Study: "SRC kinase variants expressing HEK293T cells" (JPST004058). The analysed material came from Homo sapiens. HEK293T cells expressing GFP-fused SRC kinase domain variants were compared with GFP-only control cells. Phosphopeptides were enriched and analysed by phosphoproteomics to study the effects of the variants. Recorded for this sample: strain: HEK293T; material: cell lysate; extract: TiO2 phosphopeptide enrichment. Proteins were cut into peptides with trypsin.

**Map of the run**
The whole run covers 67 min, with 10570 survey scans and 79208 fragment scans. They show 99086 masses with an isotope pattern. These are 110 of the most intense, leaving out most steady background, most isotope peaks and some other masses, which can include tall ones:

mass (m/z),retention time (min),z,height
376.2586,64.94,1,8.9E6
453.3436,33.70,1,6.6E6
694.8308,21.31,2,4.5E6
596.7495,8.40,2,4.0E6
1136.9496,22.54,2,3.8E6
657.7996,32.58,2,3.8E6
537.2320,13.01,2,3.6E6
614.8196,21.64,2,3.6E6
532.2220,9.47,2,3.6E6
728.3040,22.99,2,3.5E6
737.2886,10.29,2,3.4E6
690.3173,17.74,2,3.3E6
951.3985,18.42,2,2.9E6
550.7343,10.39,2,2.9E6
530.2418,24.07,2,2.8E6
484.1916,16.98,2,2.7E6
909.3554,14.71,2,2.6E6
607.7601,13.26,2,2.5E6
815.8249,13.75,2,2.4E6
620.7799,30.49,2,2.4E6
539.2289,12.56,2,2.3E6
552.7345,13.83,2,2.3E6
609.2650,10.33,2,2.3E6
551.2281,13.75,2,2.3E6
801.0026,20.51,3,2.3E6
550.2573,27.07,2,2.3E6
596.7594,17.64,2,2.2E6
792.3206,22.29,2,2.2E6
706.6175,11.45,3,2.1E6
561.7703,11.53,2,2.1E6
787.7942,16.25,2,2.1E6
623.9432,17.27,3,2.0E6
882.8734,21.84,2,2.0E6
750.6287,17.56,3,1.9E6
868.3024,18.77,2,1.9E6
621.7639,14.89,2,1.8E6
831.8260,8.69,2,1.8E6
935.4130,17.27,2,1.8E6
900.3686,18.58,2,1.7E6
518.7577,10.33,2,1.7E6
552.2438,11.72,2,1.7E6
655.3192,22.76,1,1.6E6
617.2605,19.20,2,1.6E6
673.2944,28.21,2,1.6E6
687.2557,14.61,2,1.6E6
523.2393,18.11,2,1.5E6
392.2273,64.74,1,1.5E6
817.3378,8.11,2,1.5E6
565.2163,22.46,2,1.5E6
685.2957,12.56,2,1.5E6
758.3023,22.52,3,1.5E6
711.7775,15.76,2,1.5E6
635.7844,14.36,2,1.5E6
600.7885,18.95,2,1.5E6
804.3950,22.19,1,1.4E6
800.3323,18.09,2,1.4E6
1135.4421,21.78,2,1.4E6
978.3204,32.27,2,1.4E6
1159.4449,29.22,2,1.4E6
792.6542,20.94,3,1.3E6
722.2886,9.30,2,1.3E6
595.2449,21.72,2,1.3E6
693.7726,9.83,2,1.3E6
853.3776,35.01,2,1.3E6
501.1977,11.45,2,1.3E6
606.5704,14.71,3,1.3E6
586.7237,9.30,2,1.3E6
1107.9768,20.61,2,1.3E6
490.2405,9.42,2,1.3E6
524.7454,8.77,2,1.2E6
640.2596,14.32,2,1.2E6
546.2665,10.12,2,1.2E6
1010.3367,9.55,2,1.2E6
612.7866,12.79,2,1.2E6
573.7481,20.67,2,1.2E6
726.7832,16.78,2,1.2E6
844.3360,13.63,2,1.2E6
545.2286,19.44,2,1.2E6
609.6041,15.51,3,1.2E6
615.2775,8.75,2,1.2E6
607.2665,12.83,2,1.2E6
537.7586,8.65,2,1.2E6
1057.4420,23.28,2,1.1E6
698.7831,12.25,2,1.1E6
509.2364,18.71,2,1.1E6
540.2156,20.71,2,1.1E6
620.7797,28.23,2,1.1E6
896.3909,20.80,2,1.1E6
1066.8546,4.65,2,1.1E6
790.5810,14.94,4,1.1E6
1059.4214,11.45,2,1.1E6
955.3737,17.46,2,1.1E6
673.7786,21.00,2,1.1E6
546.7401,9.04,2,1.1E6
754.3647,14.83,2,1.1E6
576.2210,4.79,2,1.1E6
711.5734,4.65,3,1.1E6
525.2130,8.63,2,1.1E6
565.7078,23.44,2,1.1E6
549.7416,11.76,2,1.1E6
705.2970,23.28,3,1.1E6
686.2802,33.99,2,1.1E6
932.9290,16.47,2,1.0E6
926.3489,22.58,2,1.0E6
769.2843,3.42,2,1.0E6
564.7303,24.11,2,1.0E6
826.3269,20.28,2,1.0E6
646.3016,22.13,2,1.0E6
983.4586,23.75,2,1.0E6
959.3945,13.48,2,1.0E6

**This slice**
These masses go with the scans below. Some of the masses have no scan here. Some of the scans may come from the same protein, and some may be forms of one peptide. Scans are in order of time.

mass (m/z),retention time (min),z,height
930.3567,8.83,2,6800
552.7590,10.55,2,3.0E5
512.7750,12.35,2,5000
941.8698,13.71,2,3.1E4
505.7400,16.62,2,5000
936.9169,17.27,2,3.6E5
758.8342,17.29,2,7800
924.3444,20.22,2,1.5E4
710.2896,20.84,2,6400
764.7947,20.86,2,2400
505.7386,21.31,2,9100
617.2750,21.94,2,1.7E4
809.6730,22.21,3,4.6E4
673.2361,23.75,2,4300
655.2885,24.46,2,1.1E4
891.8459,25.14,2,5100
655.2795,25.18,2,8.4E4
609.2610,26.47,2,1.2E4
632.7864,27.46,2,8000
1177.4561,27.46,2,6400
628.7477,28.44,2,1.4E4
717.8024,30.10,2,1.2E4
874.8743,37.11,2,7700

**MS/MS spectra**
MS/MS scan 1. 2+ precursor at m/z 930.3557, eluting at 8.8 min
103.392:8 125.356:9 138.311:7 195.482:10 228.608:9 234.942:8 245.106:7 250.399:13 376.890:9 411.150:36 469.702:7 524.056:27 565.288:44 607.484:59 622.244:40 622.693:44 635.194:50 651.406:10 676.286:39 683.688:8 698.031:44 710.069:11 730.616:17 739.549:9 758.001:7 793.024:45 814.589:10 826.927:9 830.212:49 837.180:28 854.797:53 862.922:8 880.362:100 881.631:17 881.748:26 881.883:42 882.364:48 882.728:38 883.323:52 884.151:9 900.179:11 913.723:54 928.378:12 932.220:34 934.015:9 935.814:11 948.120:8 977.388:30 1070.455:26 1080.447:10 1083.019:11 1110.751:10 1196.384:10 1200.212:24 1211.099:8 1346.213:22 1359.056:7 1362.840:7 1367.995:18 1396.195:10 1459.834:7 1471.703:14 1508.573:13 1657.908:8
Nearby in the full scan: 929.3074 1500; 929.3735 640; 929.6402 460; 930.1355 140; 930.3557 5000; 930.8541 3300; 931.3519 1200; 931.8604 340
Ions assigned:
* 676.286 = y6+
* 977.388 = y9+
* 883.323 = b8+
Possible sequences:
* KGSGS[+79.9663]EQEGEDEEGGER | less likely, 35%
* KGS[+79.9663]GSEQEGEDEEGGER | less likely, 20%
The fragments leave the site open.

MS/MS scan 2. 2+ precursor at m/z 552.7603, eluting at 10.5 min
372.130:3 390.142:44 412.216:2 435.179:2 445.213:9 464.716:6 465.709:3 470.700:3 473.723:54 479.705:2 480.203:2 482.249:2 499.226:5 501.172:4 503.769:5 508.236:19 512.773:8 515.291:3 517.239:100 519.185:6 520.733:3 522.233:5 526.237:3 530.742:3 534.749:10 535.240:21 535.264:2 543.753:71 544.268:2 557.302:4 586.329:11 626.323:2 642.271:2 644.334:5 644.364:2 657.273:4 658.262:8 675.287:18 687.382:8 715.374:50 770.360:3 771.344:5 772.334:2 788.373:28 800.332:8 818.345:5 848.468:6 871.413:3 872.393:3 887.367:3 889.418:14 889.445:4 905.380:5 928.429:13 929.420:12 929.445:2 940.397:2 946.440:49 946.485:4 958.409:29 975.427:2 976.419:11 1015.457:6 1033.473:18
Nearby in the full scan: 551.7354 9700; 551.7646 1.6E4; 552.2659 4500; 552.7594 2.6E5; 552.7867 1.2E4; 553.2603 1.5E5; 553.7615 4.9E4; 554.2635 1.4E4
Ions assigned:
* 390.142 = y2+
* 519.185 = y3+
* 675.287 = y4+
* 788.373 = y5+
* 889.418 = y6+
* 445.213 = y6++
* 946.440 = y7+
* 473.723 = y7++
* 1033.473 = y8+
* 517.239 = y8++
* 586.329 = b6+
* 715.374 = b7+
* 958.409 = b8+
* 479.705 = b8++
* 372.130 = y2-H2O+
* 501.172 = y3-H2O+
* 657.273 = y4-H2O+
* 658.262 = y4-NH3+
* 770.360 = y5-H2O+
* 771.344 = y5-NH3+
* 871.413 = y6-H2O+
* 872.393 = y6-NH3+
* 928.429 = y7-H2O+
* 929.420 = y7-NH3+
* 464.716 = y7-H2O++
* 1015.457 = y8-H2O+
* 508.236 = y8-H2O++
* 412.216 = b5-H2O+
* 940.397 = b8-H2O+
* 470.700 = b8-H2O++
* 687.382 = a7+
* 503.769 = p-H3PO4++
* 543.753 = p-H2O++
* 480.203 = b8++ isotope
Possible sequences:
* ASGTLREY[+79.9663]K | almost certain, 99%

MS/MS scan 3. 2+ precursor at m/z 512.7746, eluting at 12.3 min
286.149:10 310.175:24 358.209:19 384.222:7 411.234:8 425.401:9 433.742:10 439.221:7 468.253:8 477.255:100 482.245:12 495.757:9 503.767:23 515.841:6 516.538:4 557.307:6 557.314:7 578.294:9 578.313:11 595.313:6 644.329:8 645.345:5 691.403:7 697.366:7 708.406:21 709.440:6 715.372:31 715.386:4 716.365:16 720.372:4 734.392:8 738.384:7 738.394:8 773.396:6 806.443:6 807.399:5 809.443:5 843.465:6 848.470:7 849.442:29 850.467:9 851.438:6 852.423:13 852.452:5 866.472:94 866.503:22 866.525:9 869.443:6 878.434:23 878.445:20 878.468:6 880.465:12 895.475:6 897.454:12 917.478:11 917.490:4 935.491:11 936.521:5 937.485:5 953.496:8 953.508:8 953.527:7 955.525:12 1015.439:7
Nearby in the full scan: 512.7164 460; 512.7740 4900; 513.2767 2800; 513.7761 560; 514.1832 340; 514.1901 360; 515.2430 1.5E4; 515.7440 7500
Compared with scan 2, the neutral mass is about 79.97 Da lighter. Recurring here: scan 2's b7+. Moved by the same mass: that scan's b8+ to 878.434, y2+ to 310.175, y3+ to 439.221, y4+ to 595.313, y5+ to 708.406.
Ions assigned:
* 310.175 = y2+
* 439.221 = y3+
* 595.313 = y4+
* 708.406 = y5+
* 809.443 = y6+
* 866.472 = y7+
* 433.742 = y7++
* 953.508 = y8+
* 477.255 = y8++
* 715.372 = b7+
* 878.434 = b8+
* 578.294 = y4-NH3+
* 848.470 = y7-H2O+
* 849.442 = y7-NH3+
* 935.491 = y8-H2O+
* 468.253 = y8-H2O++
* 697.366 = b7-H2O+
* 503.767 = p-H2O++
* 286.149 = internal-RE
Possible sequences:
* ASGTLREYK | almost certain, 99%

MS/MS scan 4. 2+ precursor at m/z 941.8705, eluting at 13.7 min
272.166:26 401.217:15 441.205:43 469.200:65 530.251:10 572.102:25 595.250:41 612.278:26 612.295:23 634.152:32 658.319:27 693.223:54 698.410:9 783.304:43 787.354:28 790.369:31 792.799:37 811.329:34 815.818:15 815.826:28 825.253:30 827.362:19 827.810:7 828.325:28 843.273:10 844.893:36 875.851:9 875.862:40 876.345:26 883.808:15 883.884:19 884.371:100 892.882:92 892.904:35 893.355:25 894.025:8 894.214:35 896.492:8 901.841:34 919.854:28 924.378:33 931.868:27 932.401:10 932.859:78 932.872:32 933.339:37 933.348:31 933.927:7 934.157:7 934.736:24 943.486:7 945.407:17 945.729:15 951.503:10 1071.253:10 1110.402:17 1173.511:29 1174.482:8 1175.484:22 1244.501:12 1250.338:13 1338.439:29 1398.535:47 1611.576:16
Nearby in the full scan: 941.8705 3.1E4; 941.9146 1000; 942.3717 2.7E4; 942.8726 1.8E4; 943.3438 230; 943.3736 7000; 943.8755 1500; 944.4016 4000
Ions assigned:
* 272.166 = y2+
* 401.217 = y3+
* 530.251 = y4+
* 658.319 = y5+
* 787.354 = y6+
* 1611.576 = b14+
* 469.200 = b5-NH3+
* 612.278 = b7-H3PO4+
* 693.223 = b7-NH3+
* 892.882 = p-H3PO4++
* 932.859 = p-H2O++
* 933.348 = p-NH3++
Possible sequences:
* QTAGQGS[+79.9663]PC[+57.0215]EEQEEPR | highly likely, 85%

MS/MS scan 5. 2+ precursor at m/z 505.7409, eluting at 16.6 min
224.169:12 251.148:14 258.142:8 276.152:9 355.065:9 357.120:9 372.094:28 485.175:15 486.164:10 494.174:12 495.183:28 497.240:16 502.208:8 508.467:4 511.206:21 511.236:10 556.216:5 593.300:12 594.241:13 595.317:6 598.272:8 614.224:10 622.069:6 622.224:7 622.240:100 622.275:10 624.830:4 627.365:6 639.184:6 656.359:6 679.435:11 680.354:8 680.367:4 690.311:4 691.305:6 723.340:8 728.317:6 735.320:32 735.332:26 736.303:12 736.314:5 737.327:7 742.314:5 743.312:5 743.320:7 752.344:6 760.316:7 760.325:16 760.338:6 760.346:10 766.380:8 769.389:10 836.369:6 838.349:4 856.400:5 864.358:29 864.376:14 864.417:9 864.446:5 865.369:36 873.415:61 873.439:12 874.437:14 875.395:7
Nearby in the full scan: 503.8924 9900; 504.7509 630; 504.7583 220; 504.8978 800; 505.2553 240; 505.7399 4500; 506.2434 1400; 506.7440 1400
Ions assigned:
* 276.152 = y2+
* 760.325 = y5+
* 873.415 = y6+
* 251.148 = b2+
* 494.174 = b3+
* 622.240 = b4+
* 735.320 = b5+
* 864.358 = b6+
* 258.142 = y2-H2O+
* 742.314 = y5-H2O+
* 743.312 = y5-NH3+
* 856.400 = y6-NH3+
* 594.241 = a4+
* 836.369 = a6+
* 485.175 = internal-LY[+79.9663]Q
Possible sequences:
* HLY[+79.9663]QIEK | almost certain, 99%

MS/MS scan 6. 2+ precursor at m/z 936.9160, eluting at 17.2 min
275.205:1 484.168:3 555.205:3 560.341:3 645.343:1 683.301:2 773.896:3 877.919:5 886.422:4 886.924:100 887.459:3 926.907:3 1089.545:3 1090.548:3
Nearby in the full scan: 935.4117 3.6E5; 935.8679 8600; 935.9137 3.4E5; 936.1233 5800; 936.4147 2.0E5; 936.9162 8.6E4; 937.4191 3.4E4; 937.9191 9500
Ions assigned:
* 275.205 = y2+
* 555.205 = b5-H3PO4+
* 683.301 = b6-H3PO4+
Possible sequences:
* HS[+79.9663]C[+57.0215]STKTQSSLDADKK | less likely, 15%
* HSC[+57.0215]S[+79.9663]TKTQSSLDADKK | less likely, 15%
* HSC[+57.0215]STKTQS[+79.9663]SLDADKK | less likely, 10%
* HSC[+57.0215]STKTQSS[+79.9663]LDADKK | less likely, 10%
The fragments leave the site open.

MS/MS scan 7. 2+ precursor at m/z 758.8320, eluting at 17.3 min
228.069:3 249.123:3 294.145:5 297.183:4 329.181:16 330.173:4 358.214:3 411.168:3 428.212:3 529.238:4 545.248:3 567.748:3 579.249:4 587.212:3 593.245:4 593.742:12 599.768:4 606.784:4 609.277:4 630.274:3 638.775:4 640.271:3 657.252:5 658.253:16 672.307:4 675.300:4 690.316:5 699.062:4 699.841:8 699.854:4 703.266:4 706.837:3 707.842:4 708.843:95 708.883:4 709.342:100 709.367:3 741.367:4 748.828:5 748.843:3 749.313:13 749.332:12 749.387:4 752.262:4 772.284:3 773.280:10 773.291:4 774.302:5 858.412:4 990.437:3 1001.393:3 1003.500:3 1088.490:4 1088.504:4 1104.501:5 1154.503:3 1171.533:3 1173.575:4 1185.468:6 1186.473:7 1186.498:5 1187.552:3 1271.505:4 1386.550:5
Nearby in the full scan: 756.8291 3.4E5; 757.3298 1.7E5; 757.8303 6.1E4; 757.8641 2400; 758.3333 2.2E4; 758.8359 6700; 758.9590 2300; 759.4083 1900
Ions assigned: no assignments
Possible sequences: not identified

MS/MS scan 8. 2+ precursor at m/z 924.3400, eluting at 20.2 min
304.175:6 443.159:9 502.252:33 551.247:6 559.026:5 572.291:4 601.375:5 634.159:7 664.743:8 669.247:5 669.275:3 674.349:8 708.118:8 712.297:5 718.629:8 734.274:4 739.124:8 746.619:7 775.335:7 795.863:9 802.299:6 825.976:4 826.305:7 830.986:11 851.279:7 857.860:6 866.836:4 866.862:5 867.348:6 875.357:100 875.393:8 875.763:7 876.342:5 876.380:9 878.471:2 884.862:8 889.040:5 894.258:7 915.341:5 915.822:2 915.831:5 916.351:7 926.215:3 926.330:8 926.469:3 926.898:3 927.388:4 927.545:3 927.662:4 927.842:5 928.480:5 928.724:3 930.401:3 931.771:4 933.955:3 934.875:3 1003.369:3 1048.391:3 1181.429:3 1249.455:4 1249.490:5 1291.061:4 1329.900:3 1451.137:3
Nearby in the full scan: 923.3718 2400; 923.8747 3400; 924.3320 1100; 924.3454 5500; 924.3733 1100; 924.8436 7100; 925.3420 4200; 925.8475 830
Ions assigned:
* 502.252 = y4+
* 669.247 = y5+
* 304.175 = b2+
* 1048.391 = b8+
* 851.279 = b13++
* 916.351 = b7-H2O+
* 802.299 = b13-H3PO4++
* 875.357 = p-H3PO4++
* 915.341 = p-H2O++
* 915.822 = p-NH3++
Possible sequences:
* RFGEY[+79.9663]NSNMS[+79.9663]PEEK | more likely than not, 75%
* RFGEYNS[+79.9663]NMS[+79.9663]PEEK | less likely, 10%
The fragments leave the site open.

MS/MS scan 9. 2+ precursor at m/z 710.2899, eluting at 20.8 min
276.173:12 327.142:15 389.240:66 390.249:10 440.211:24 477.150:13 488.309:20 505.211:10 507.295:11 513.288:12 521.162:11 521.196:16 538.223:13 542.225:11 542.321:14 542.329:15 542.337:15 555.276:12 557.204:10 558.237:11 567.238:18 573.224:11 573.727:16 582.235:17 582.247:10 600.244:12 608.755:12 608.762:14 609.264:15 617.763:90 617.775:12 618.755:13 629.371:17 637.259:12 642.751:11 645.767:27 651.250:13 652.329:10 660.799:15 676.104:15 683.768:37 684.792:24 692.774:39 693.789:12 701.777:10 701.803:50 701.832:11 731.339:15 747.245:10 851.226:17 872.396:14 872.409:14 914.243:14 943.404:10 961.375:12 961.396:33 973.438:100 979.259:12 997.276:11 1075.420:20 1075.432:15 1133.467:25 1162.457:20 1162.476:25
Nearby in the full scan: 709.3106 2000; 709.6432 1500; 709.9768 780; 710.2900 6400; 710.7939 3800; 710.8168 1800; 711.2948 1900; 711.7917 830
Ions assigned:
* 389.240 = y3+
* 488.309 = y4+
* 731.339 = y5+
* 961.396 = y7+
* 1075.432 = y8+
* 538.223 = y8++
* 1162.457 = y9+
* 645.767 = y10++
* 573.224 = y9-NH3++
* 637.259 = y10-NH3++
* 701.777 = p-NH3++
Possible sequences:
* EQSNDDY[+79.9663]VLEK | almost certain, 99%

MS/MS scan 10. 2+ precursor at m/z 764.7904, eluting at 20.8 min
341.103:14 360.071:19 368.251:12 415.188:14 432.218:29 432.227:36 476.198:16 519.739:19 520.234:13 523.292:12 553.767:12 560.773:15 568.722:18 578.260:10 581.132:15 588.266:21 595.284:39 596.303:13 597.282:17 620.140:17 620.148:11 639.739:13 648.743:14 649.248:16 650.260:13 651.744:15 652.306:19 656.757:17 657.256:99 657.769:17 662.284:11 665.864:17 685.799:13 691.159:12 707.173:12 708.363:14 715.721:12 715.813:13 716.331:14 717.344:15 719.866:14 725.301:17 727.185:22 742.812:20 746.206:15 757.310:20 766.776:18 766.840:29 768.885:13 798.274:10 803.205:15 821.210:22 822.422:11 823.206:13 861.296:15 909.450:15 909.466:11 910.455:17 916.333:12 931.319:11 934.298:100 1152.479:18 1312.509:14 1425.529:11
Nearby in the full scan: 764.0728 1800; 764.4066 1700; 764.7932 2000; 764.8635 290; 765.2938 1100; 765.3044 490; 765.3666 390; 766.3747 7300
Ions assigned:
* 432.218 = y3+
* 595.284 = y4+
* 708.363 = y5+
* 822.422 = y6+
* 909.450 = y7+
* 1152.479 = y8+
* 1312.509 = y9+
* 656.757 = y9++
* 620.140 = b4+
* 707.173 = b5+
* 821.210 = b6+
* 934.298 = b7+
* 415.188 = y3-NH3+
* 578.260 = y4-NH3+
* 803.205 = b6-H2O+
* 715.813 = p-H3PO4++
* 910.455 = y7+ isotope
Possible sequences:
* SEC[+57.0215]Y[+79.9663]SNIYEQR | almost certain, 99%

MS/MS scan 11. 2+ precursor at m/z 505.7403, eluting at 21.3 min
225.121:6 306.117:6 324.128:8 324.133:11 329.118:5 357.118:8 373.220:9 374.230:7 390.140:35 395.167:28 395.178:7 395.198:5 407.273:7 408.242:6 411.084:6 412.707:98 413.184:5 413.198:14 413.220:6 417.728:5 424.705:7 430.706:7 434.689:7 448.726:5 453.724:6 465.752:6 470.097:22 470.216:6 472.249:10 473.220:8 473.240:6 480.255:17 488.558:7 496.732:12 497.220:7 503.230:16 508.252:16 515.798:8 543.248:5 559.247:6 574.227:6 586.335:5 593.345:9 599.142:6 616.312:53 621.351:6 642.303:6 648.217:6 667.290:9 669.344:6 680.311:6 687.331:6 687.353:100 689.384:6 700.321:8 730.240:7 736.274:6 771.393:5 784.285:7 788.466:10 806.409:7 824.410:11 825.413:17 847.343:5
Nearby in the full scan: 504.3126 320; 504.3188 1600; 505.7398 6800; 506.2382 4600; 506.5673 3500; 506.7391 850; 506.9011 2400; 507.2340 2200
Ions assigned:
* 390.140 = y2+
* 503.230 = y3+
* 616.312 = y4+
* 687.353 = y5+
* 824.410 = y6+
* 412.707 = y6++
* 324.128 = b3+
* 395.167 = b4+
* 508.252 = b5+
* 306.117 = b3-H2O+
* 480.255 = a5+
* 496.732 = p-H2O++
* 497.220 = p-NH3++
Possible sequences:
* DAHALIY[+79.9663]K | almost certain, 99%

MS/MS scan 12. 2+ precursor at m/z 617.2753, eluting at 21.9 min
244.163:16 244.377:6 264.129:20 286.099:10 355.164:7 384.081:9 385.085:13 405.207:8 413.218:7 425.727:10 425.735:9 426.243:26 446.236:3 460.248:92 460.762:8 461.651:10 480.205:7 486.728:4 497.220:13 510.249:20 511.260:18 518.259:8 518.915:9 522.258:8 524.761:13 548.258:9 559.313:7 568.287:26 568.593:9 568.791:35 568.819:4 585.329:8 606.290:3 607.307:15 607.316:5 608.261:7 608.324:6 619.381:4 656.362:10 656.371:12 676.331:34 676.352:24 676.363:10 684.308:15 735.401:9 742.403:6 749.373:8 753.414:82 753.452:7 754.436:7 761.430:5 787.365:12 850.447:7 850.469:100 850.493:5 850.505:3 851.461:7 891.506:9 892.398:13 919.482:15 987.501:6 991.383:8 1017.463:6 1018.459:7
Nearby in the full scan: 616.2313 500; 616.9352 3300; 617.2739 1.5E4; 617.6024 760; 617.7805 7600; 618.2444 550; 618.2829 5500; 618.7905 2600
Ions assigned:
* 244.163 = y2+
* 559.313 = y5+
* 656.362 = y6+
* 753.414 = y7+
* 850.469 = y8+
* 425.735 = y8++
* 1017.463 = y9+
* 384.081 = b3+
* 735.401 = y7-H2O+
* 919.482 = y9-H3PO4+
* 460.248 = y9-H3PO4++
* 524.761 = y10-H3PO4++
* 286.099 = b3-H3PO4+
* 480.205 = b5-H3PO4+
* 892.398 = b9-H3PO4+
* 568.287 = p-H3PO4++
* 608.261 = p-H2O++
* 607.307 = internal-PPPLSD
* 568.791 = p-H3PO4++ isotope
* 1018.459 = y9+ isotope
Possible sequences:
* SES[+79.9663]PPPLSDPK | almost certain, 99%

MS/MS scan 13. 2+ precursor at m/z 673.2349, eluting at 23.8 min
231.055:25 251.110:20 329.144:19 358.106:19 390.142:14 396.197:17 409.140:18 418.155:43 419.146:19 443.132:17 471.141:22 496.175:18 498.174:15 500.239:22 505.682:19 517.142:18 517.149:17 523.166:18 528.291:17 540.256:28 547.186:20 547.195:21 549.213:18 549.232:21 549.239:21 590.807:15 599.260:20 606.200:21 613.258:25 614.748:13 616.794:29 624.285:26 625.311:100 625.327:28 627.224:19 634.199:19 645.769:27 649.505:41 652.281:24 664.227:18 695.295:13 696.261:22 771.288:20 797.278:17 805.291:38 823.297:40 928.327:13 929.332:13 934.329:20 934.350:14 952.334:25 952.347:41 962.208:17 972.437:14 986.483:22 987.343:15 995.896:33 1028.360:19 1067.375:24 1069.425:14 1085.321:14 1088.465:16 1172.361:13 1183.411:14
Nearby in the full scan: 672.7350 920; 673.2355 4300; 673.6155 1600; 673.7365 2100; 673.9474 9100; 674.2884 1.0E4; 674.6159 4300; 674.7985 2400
Ions assigned:
* 418.155 = y2+
* 547.195 = y3+
* 823.297 = y5+
* 952.347 = y6+
* 1067.375 = y7+
* 523.166 = b4+
* 928.327 = b7+
* 805.291 = y5-H2O+
* 934.329 = y6-H2O+
* 634.199 = b5-H2O+
* 664.227 = p-H2O++
* 929.332 = b7+ isotope
Possible sequences:
* YDDEEFEY[+79.9663]R | almost certain, 99%

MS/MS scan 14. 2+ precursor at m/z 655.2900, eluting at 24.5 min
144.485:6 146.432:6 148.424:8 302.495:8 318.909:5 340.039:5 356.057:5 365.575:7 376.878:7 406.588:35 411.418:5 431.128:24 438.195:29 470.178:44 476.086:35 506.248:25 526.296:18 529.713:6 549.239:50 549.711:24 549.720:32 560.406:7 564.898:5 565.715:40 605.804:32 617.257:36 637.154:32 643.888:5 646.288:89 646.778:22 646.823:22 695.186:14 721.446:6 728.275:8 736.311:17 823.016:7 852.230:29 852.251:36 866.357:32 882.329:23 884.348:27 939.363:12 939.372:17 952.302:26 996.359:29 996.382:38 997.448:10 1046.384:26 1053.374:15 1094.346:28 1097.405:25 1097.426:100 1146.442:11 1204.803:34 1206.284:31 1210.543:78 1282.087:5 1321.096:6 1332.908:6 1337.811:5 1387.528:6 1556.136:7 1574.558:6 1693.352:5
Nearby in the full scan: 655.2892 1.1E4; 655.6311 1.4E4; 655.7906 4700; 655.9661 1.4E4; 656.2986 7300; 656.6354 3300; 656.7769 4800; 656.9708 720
Ions assigned:
* 882.329 = y6+
* 939.363 = y7+
* 470.178 = y7++
* 996.382 = y8+
* 1097.426 = y9+
* 1046.384 = b9-H2O+
* 646.288 = p-H2O++
* 646.778 = p-NH3++
* 637.154 = internal-YDY[+79.9663]D
Possible sequences:
* LVTGGYDY[+79.9663]DVK | about even, 50%
* LVTGGY[+79.9663]DYDVK | about even, 40%
The fragments leave the site open.

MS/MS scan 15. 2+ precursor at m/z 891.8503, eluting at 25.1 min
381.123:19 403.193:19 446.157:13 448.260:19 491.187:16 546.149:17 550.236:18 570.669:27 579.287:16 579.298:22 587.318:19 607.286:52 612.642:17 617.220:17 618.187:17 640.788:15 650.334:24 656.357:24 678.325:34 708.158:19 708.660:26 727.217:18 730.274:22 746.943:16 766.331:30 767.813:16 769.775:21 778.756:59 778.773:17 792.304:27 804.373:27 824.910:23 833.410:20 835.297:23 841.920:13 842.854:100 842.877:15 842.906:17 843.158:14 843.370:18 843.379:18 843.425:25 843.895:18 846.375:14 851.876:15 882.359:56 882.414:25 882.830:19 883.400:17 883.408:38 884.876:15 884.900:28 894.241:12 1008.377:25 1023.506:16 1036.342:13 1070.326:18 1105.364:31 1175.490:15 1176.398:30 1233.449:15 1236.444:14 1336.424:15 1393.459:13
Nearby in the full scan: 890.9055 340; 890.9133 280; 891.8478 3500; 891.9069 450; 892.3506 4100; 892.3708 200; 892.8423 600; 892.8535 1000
Ions assigned:
* 550.236 = y5+
* 1105.364 = y10+
* 1176.398 = y11+
* 1336.424 = y12+
* 778.756 = y14++
* 835.297 = y15++
* 607.286 = b5+
* 678.325 = b6+
* 1233.449 = b11+
* 1393.459 = b12+
* 804.373 = b8-H2O+
* 650.334 = a6+
* 842.854 = p-H3PO4++
* 882.830 = p-H2O++
* 381.123 = internal-YGC[+57.0215]
Possible sequences:
* LLYGC[+57.0215]AGSDS[+79.9663]EC[+57.0215]SAGR | about even, 60%
* LLYGC[+57.0215]AGS[+79.9663]DSEC[+57.0215]SAGR | less likely, 25%
The fragments leave the site open.

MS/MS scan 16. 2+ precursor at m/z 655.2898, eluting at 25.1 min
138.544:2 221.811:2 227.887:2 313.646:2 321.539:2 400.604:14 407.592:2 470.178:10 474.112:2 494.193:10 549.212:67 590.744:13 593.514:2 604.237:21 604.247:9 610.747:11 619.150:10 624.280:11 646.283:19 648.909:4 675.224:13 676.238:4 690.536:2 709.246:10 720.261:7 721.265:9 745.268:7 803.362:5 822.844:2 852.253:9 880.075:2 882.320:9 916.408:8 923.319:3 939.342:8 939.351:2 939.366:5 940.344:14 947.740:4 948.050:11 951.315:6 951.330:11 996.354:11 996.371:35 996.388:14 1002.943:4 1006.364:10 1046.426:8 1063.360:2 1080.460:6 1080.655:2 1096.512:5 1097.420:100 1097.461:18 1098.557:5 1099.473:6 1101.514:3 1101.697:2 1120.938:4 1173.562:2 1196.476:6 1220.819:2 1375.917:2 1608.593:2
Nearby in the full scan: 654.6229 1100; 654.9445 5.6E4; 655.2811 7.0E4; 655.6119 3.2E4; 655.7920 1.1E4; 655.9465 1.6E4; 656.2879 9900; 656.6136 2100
Ions assigned:
* 604.237 = y4+
* 882.320 = y6+
* 939.351 = y7+
* 470.178 = y7++
* 996.371 = y8+
* 1097.420 = y9+
* 549.212 = y9++
* 1196.476 = y10+
* 646.283 = p-H2O++
Possible sequences:
* LVTGGYDY[+79.9663]DVK | highly likely, 95%

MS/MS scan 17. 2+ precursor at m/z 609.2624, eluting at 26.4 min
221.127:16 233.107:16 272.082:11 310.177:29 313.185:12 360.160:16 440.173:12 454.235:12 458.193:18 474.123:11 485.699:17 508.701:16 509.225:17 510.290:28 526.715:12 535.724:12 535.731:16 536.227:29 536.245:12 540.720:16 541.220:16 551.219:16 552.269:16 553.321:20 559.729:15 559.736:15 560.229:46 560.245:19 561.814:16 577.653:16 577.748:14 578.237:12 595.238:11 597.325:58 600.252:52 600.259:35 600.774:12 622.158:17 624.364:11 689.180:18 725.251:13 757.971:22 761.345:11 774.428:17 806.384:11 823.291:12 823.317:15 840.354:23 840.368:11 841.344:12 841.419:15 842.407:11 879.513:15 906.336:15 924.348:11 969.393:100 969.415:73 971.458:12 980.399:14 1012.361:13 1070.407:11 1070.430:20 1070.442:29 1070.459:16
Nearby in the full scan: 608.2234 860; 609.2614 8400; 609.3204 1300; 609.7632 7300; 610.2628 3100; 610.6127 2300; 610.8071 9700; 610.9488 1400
Ions assigned:
* 310.177 = y2+
* 510.290 = y4+
* 597.325 = y5+
* 840.354 = y6+
* 969.393 = y7+
* 1070.442 = y8+
* 535.724 = y8++
* 823.317 = y6-NH3+
* 526.715 = y8-H2O++
* 221.127 = a2+
* 600.252 = p-H2O++
* 474.123 = internal-TEY[+79.9663]
Possible sequences:
* FTEY[+79.9663]SSLYK | almost certain, 99%

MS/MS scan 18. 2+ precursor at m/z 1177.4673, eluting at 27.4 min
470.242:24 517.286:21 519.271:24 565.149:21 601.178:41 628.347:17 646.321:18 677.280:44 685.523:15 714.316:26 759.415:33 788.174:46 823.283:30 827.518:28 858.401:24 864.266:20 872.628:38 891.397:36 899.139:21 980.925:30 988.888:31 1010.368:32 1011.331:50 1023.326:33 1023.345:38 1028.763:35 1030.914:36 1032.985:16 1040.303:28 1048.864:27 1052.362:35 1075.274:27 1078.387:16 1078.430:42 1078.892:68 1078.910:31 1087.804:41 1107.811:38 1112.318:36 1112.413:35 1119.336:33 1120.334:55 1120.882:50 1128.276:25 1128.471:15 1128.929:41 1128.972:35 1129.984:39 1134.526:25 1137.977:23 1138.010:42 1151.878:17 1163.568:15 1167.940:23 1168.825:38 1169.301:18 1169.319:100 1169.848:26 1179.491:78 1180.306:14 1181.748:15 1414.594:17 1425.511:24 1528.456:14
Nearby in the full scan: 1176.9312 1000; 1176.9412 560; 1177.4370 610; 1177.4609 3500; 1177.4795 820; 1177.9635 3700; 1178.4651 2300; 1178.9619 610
Ions assigned:
* 1425.511 = y11+
* 1078.387 = y18++
* 628.347 = b6+
* 858.401 = b8+
* 1128.471 = p-H3PO4++
* 1128.972 = p-H3PO4++ isotope
Possible sequences:
* VVPGQFDDADS[+79.9663]SDS[+79.9663]ENRDLK | less likely, 30%
* VVPGQFDDADS[+79.9663]S[+79.9663]DSENRDLK | less likely, 15%
* VVPGQFDDADSS[+79.9663]DS[+79.9663]ENRDLK | less likely, 15%
The fragments leave the site open.

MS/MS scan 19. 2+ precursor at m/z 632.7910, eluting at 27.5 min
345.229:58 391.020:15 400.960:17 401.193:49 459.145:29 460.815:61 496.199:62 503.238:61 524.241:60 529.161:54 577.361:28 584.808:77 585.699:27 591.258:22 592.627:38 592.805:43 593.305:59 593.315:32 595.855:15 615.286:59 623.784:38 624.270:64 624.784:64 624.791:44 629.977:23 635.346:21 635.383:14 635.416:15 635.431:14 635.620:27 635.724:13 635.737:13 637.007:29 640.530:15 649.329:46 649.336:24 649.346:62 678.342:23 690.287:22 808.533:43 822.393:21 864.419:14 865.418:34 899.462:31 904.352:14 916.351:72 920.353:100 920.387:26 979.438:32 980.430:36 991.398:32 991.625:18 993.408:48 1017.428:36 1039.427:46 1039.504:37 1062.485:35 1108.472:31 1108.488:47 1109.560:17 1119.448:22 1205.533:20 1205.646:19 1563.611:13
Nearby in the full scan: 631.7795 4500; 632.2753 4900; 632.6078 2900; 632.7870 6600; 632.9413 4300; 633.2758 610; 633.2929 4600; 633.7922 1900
Ions assigned:
* 345.229 = y3+
* 979.438 = y7+
* 1108.472 = y8+
* 920.353 = b6+
* 991.398 = b7+
* 496.199 = b7++
* 623.784 = p-H2O++
* 624.270 = p-NH3++
Possible sequences:
* REDY[+79.9663]LYAVR | more likely than not, 80%
* REDYLY[+79.9663]AVR | less likely, 10%
The fragments leave the site open.

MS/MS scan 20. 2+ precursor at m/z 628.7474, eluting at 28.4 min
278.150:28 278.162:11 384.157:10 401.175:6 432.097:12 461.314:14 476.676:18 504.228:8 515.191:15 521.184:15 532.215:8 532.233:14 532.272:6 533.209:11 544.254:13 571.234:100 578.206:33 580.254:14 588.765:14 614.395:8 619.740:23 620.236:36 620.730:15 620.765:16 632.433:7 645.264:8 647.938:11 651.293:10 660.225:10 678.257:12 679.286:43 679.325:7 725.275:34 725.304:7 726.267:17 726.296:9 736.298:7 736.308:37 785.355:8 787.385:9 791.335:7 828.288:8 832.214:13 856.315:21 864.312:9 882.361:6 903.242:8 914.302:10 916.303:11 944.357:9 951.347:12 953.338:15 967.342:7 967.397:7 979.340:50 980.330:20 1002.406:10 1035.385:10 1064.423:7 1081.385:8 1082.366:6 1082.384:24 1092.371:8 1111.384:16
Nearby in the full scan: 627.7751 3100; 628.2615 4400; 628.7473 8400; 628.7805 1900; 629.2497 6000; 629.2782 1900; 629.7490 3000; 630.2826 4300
Ions assigned:
* 278.150 = y2+
* 521.184 = y3+
* 578.206 = y4+
* 725.275 = y5+
* 856.315 = y6+
* 571.234 = y8++
* 401.175 = b3+
* 532.215 = b4+
* 679.286 = b5+
* 736.308 = b6+
* 979.340 = b7+
* 967.342 = y7-H2O+
* 384.157 = b3-NH3+
* 515.191 = b4-NH3+
* 1092.371 = b8-H2O+
* 504.228 = a4+
* 651.293 = a5+
* 951.347 = a7+
* 619.740 = p-H2O++
* 620.236 = p-NH3++
* 432.097 = internal-GY[+79.9663]M
Possible sequences:
* DREMFGY[+79.9663]MK | almost certain, 99%

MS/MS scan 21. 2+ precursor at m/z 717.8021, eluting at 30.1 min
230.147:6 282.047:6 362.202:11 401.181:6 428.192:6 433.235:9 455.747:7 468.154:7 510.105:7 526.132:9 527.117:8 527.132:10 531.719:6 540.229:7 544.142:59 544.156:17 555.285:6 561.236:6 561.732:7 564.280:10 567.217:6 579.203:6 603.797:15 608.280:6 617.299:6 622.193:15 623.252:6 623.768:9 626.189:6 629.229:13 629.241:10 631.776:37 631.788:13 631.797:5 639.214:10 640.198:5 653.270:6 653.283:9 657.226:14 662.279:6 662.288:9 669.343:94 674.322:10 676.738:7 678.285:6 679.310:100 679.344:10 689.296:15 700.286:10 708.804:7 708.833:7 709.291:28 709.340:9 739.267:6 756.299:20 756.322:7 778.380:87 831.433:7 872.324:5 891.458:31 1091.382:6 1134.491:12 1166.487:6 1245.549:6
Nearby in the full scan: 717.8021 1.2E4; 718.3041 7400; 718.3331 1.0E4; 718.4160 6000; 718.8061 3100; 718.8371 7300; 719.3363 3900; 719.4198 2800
Ions assigned:
* 362.202 = y3+
* 433.235 = y4+
* 564.280 = y5+
* 679.310 = y6+
* 778.380 = y7+
* 891.458 = y8+
* 1134.491 = y9+
* 631.776 = y10++
* 689.296 = y11++
* 544.142 = b4+
* 657.226 = b5+
* 756.299 = b6+
* 230.147 = y2-H2O+
* 662.279 = y6-NH3+
* 526.132 = b4-H2O+
* 527.117 = b4-NH3+
* 639.214 = b5-H2O+
* 640.198 = b5-NH3+
* 739.267 = b6-NH3+
* 629.229 = a5+
* 708.804 = p-H2O++
* 709.291 = p-NH3++
Possible sequences:
* GDQY[+79.9663]IVDMANTK | almost certain, 99%

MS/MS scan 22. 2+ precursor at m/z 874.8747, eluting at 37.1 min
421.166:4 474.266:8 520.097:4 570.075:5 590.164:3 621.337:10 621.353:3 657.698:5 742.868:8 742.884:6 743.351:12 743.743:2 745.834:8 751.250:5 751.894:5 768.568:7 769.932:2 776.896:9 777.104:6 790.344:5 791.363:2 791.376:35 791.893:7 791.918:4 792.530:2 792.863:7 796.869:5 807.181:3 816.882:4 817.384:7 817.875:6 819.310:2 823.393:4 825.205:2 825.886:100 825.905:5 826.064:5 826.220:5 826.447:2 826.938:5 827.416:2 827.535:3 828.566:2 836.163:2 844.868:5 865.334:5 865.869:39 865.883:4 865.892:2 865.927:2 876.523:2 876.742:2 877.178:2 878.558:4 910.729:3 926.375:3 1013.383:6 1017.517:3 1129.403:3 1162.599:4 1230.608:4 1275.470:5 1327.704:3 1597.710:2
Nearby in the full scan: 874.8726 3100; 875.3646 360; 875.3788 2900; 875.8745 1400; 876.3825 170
Ions assigned:
* 474.266 = y4+
* 621.337 = y5+
* 823.393 = y7+
* 791.376 = y13++
* 421.166 = b3+
* 1013.383 = b8+
* 1275.470 = b10+
* 1230.608 = y11-H3PO4+
* 825.886 = p-H3PO4++
* 865.869 = p-H2O++
Possible sequences:
* S[+79.9663]PRS[+79.9663]PQLSDFGLER | more likely than not, 80%
* S[+79.9663]PRSPQLS[+79.9663]DFGLER | less likely, 5%
The fragments leave the site open.

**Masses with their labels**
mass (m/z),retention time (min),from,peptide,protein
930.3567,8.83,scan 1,KGSGS[+79.9663]EQEGEDEEGGER (only a guess),"CTR9, if the peptide is right"
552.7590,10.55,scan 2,ASGTLREY[+79.9663]K,RPL18A
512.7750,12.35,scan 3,ASGTLREYK,RPL18A
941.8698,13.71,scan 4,QTAGQGS[+79.9663]PC[+57.0215]EEQEEPR,KMT2D
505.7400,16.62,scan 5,HLY[+79.9663]QIEK,PIK3C2A
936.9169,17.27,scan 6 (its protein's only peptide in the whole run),HS[+79.9663]C[+57.0215]STKTQSSLDADKK (only a guess),"SOCS5, if the peptide is right (rests on one peptide)"
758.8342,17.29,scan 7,unassigned,-
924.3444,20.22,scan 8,RFGEY[+79.9663]NSNMS[+79.9663]PEEK (site uncertain),NOP14
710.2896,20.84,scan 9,EQSNDDY[+79.9663]VLEK,ERCC6
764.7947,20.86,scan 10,SEC[+57.0215]Y[+79.9663]SNIYEQR,ZFYVE9
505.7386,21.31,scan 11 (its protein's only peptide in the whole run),DAHALIY[+79.9663]K,MRPL39 (rests on one peptide)
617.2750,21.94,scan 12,SES[+79.9663]PPPLSDPK,BRD3
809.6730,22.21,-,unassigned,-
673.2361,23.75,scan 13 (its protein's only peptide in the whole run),YDDEEFEY[+79.9663]R,CKS1B (rests on one peptide)
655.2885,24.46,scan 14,LVTGGYDY[+79.9663]DVK (site uncertain),WDR70
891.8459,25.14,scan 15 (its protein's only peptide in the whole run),LLYGC[+57.0215]AGSDS[+79.9663]EC[+57.0215]SAGR (site uncertain),DACT3 (rests on one peptide)
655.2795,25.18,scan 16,LVTGGYDY[+79.9663]DVK,WDR70
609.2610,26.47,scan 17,FTEY[+79.9663]SSLYK,ZNF143 (or a close relative)
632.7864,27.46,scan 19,REDY[+79.9663]LYAVR (site uncertain),NDUFC2 (or a close relative)
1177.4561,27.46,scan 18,VVPGQFDDADS[+79.9663]SDS[+79.9663]ENRDLK (only a guess),"RIOK1, if the peptide is right"
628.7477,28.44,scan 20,DREMFGY[+79.9663]MK,NDUFC2 (or a close relative)
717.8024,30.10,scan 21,GDQY[+79.9663]IVDMANTK,WDR70
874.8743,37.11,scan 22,S[+79.9663]PRS[+79.9663]PQLSDFGLER (site uncertain),SKA3

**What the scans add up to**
- Scans 14, 16 and 21: 2 peptides of WD repeat-containing protein 70 (WDR70, Q9NW82). These scans cover residues 197-207 and 269-280 of its 654 residues.
- Scans 19 and 20: 2 peptides of NADH dehydrogenase [ubiquinone] 1 subunit C2 (NDUFC2, O95298). These scans cover residues 77-94 of its 119 residues. Each could also come from a close relative.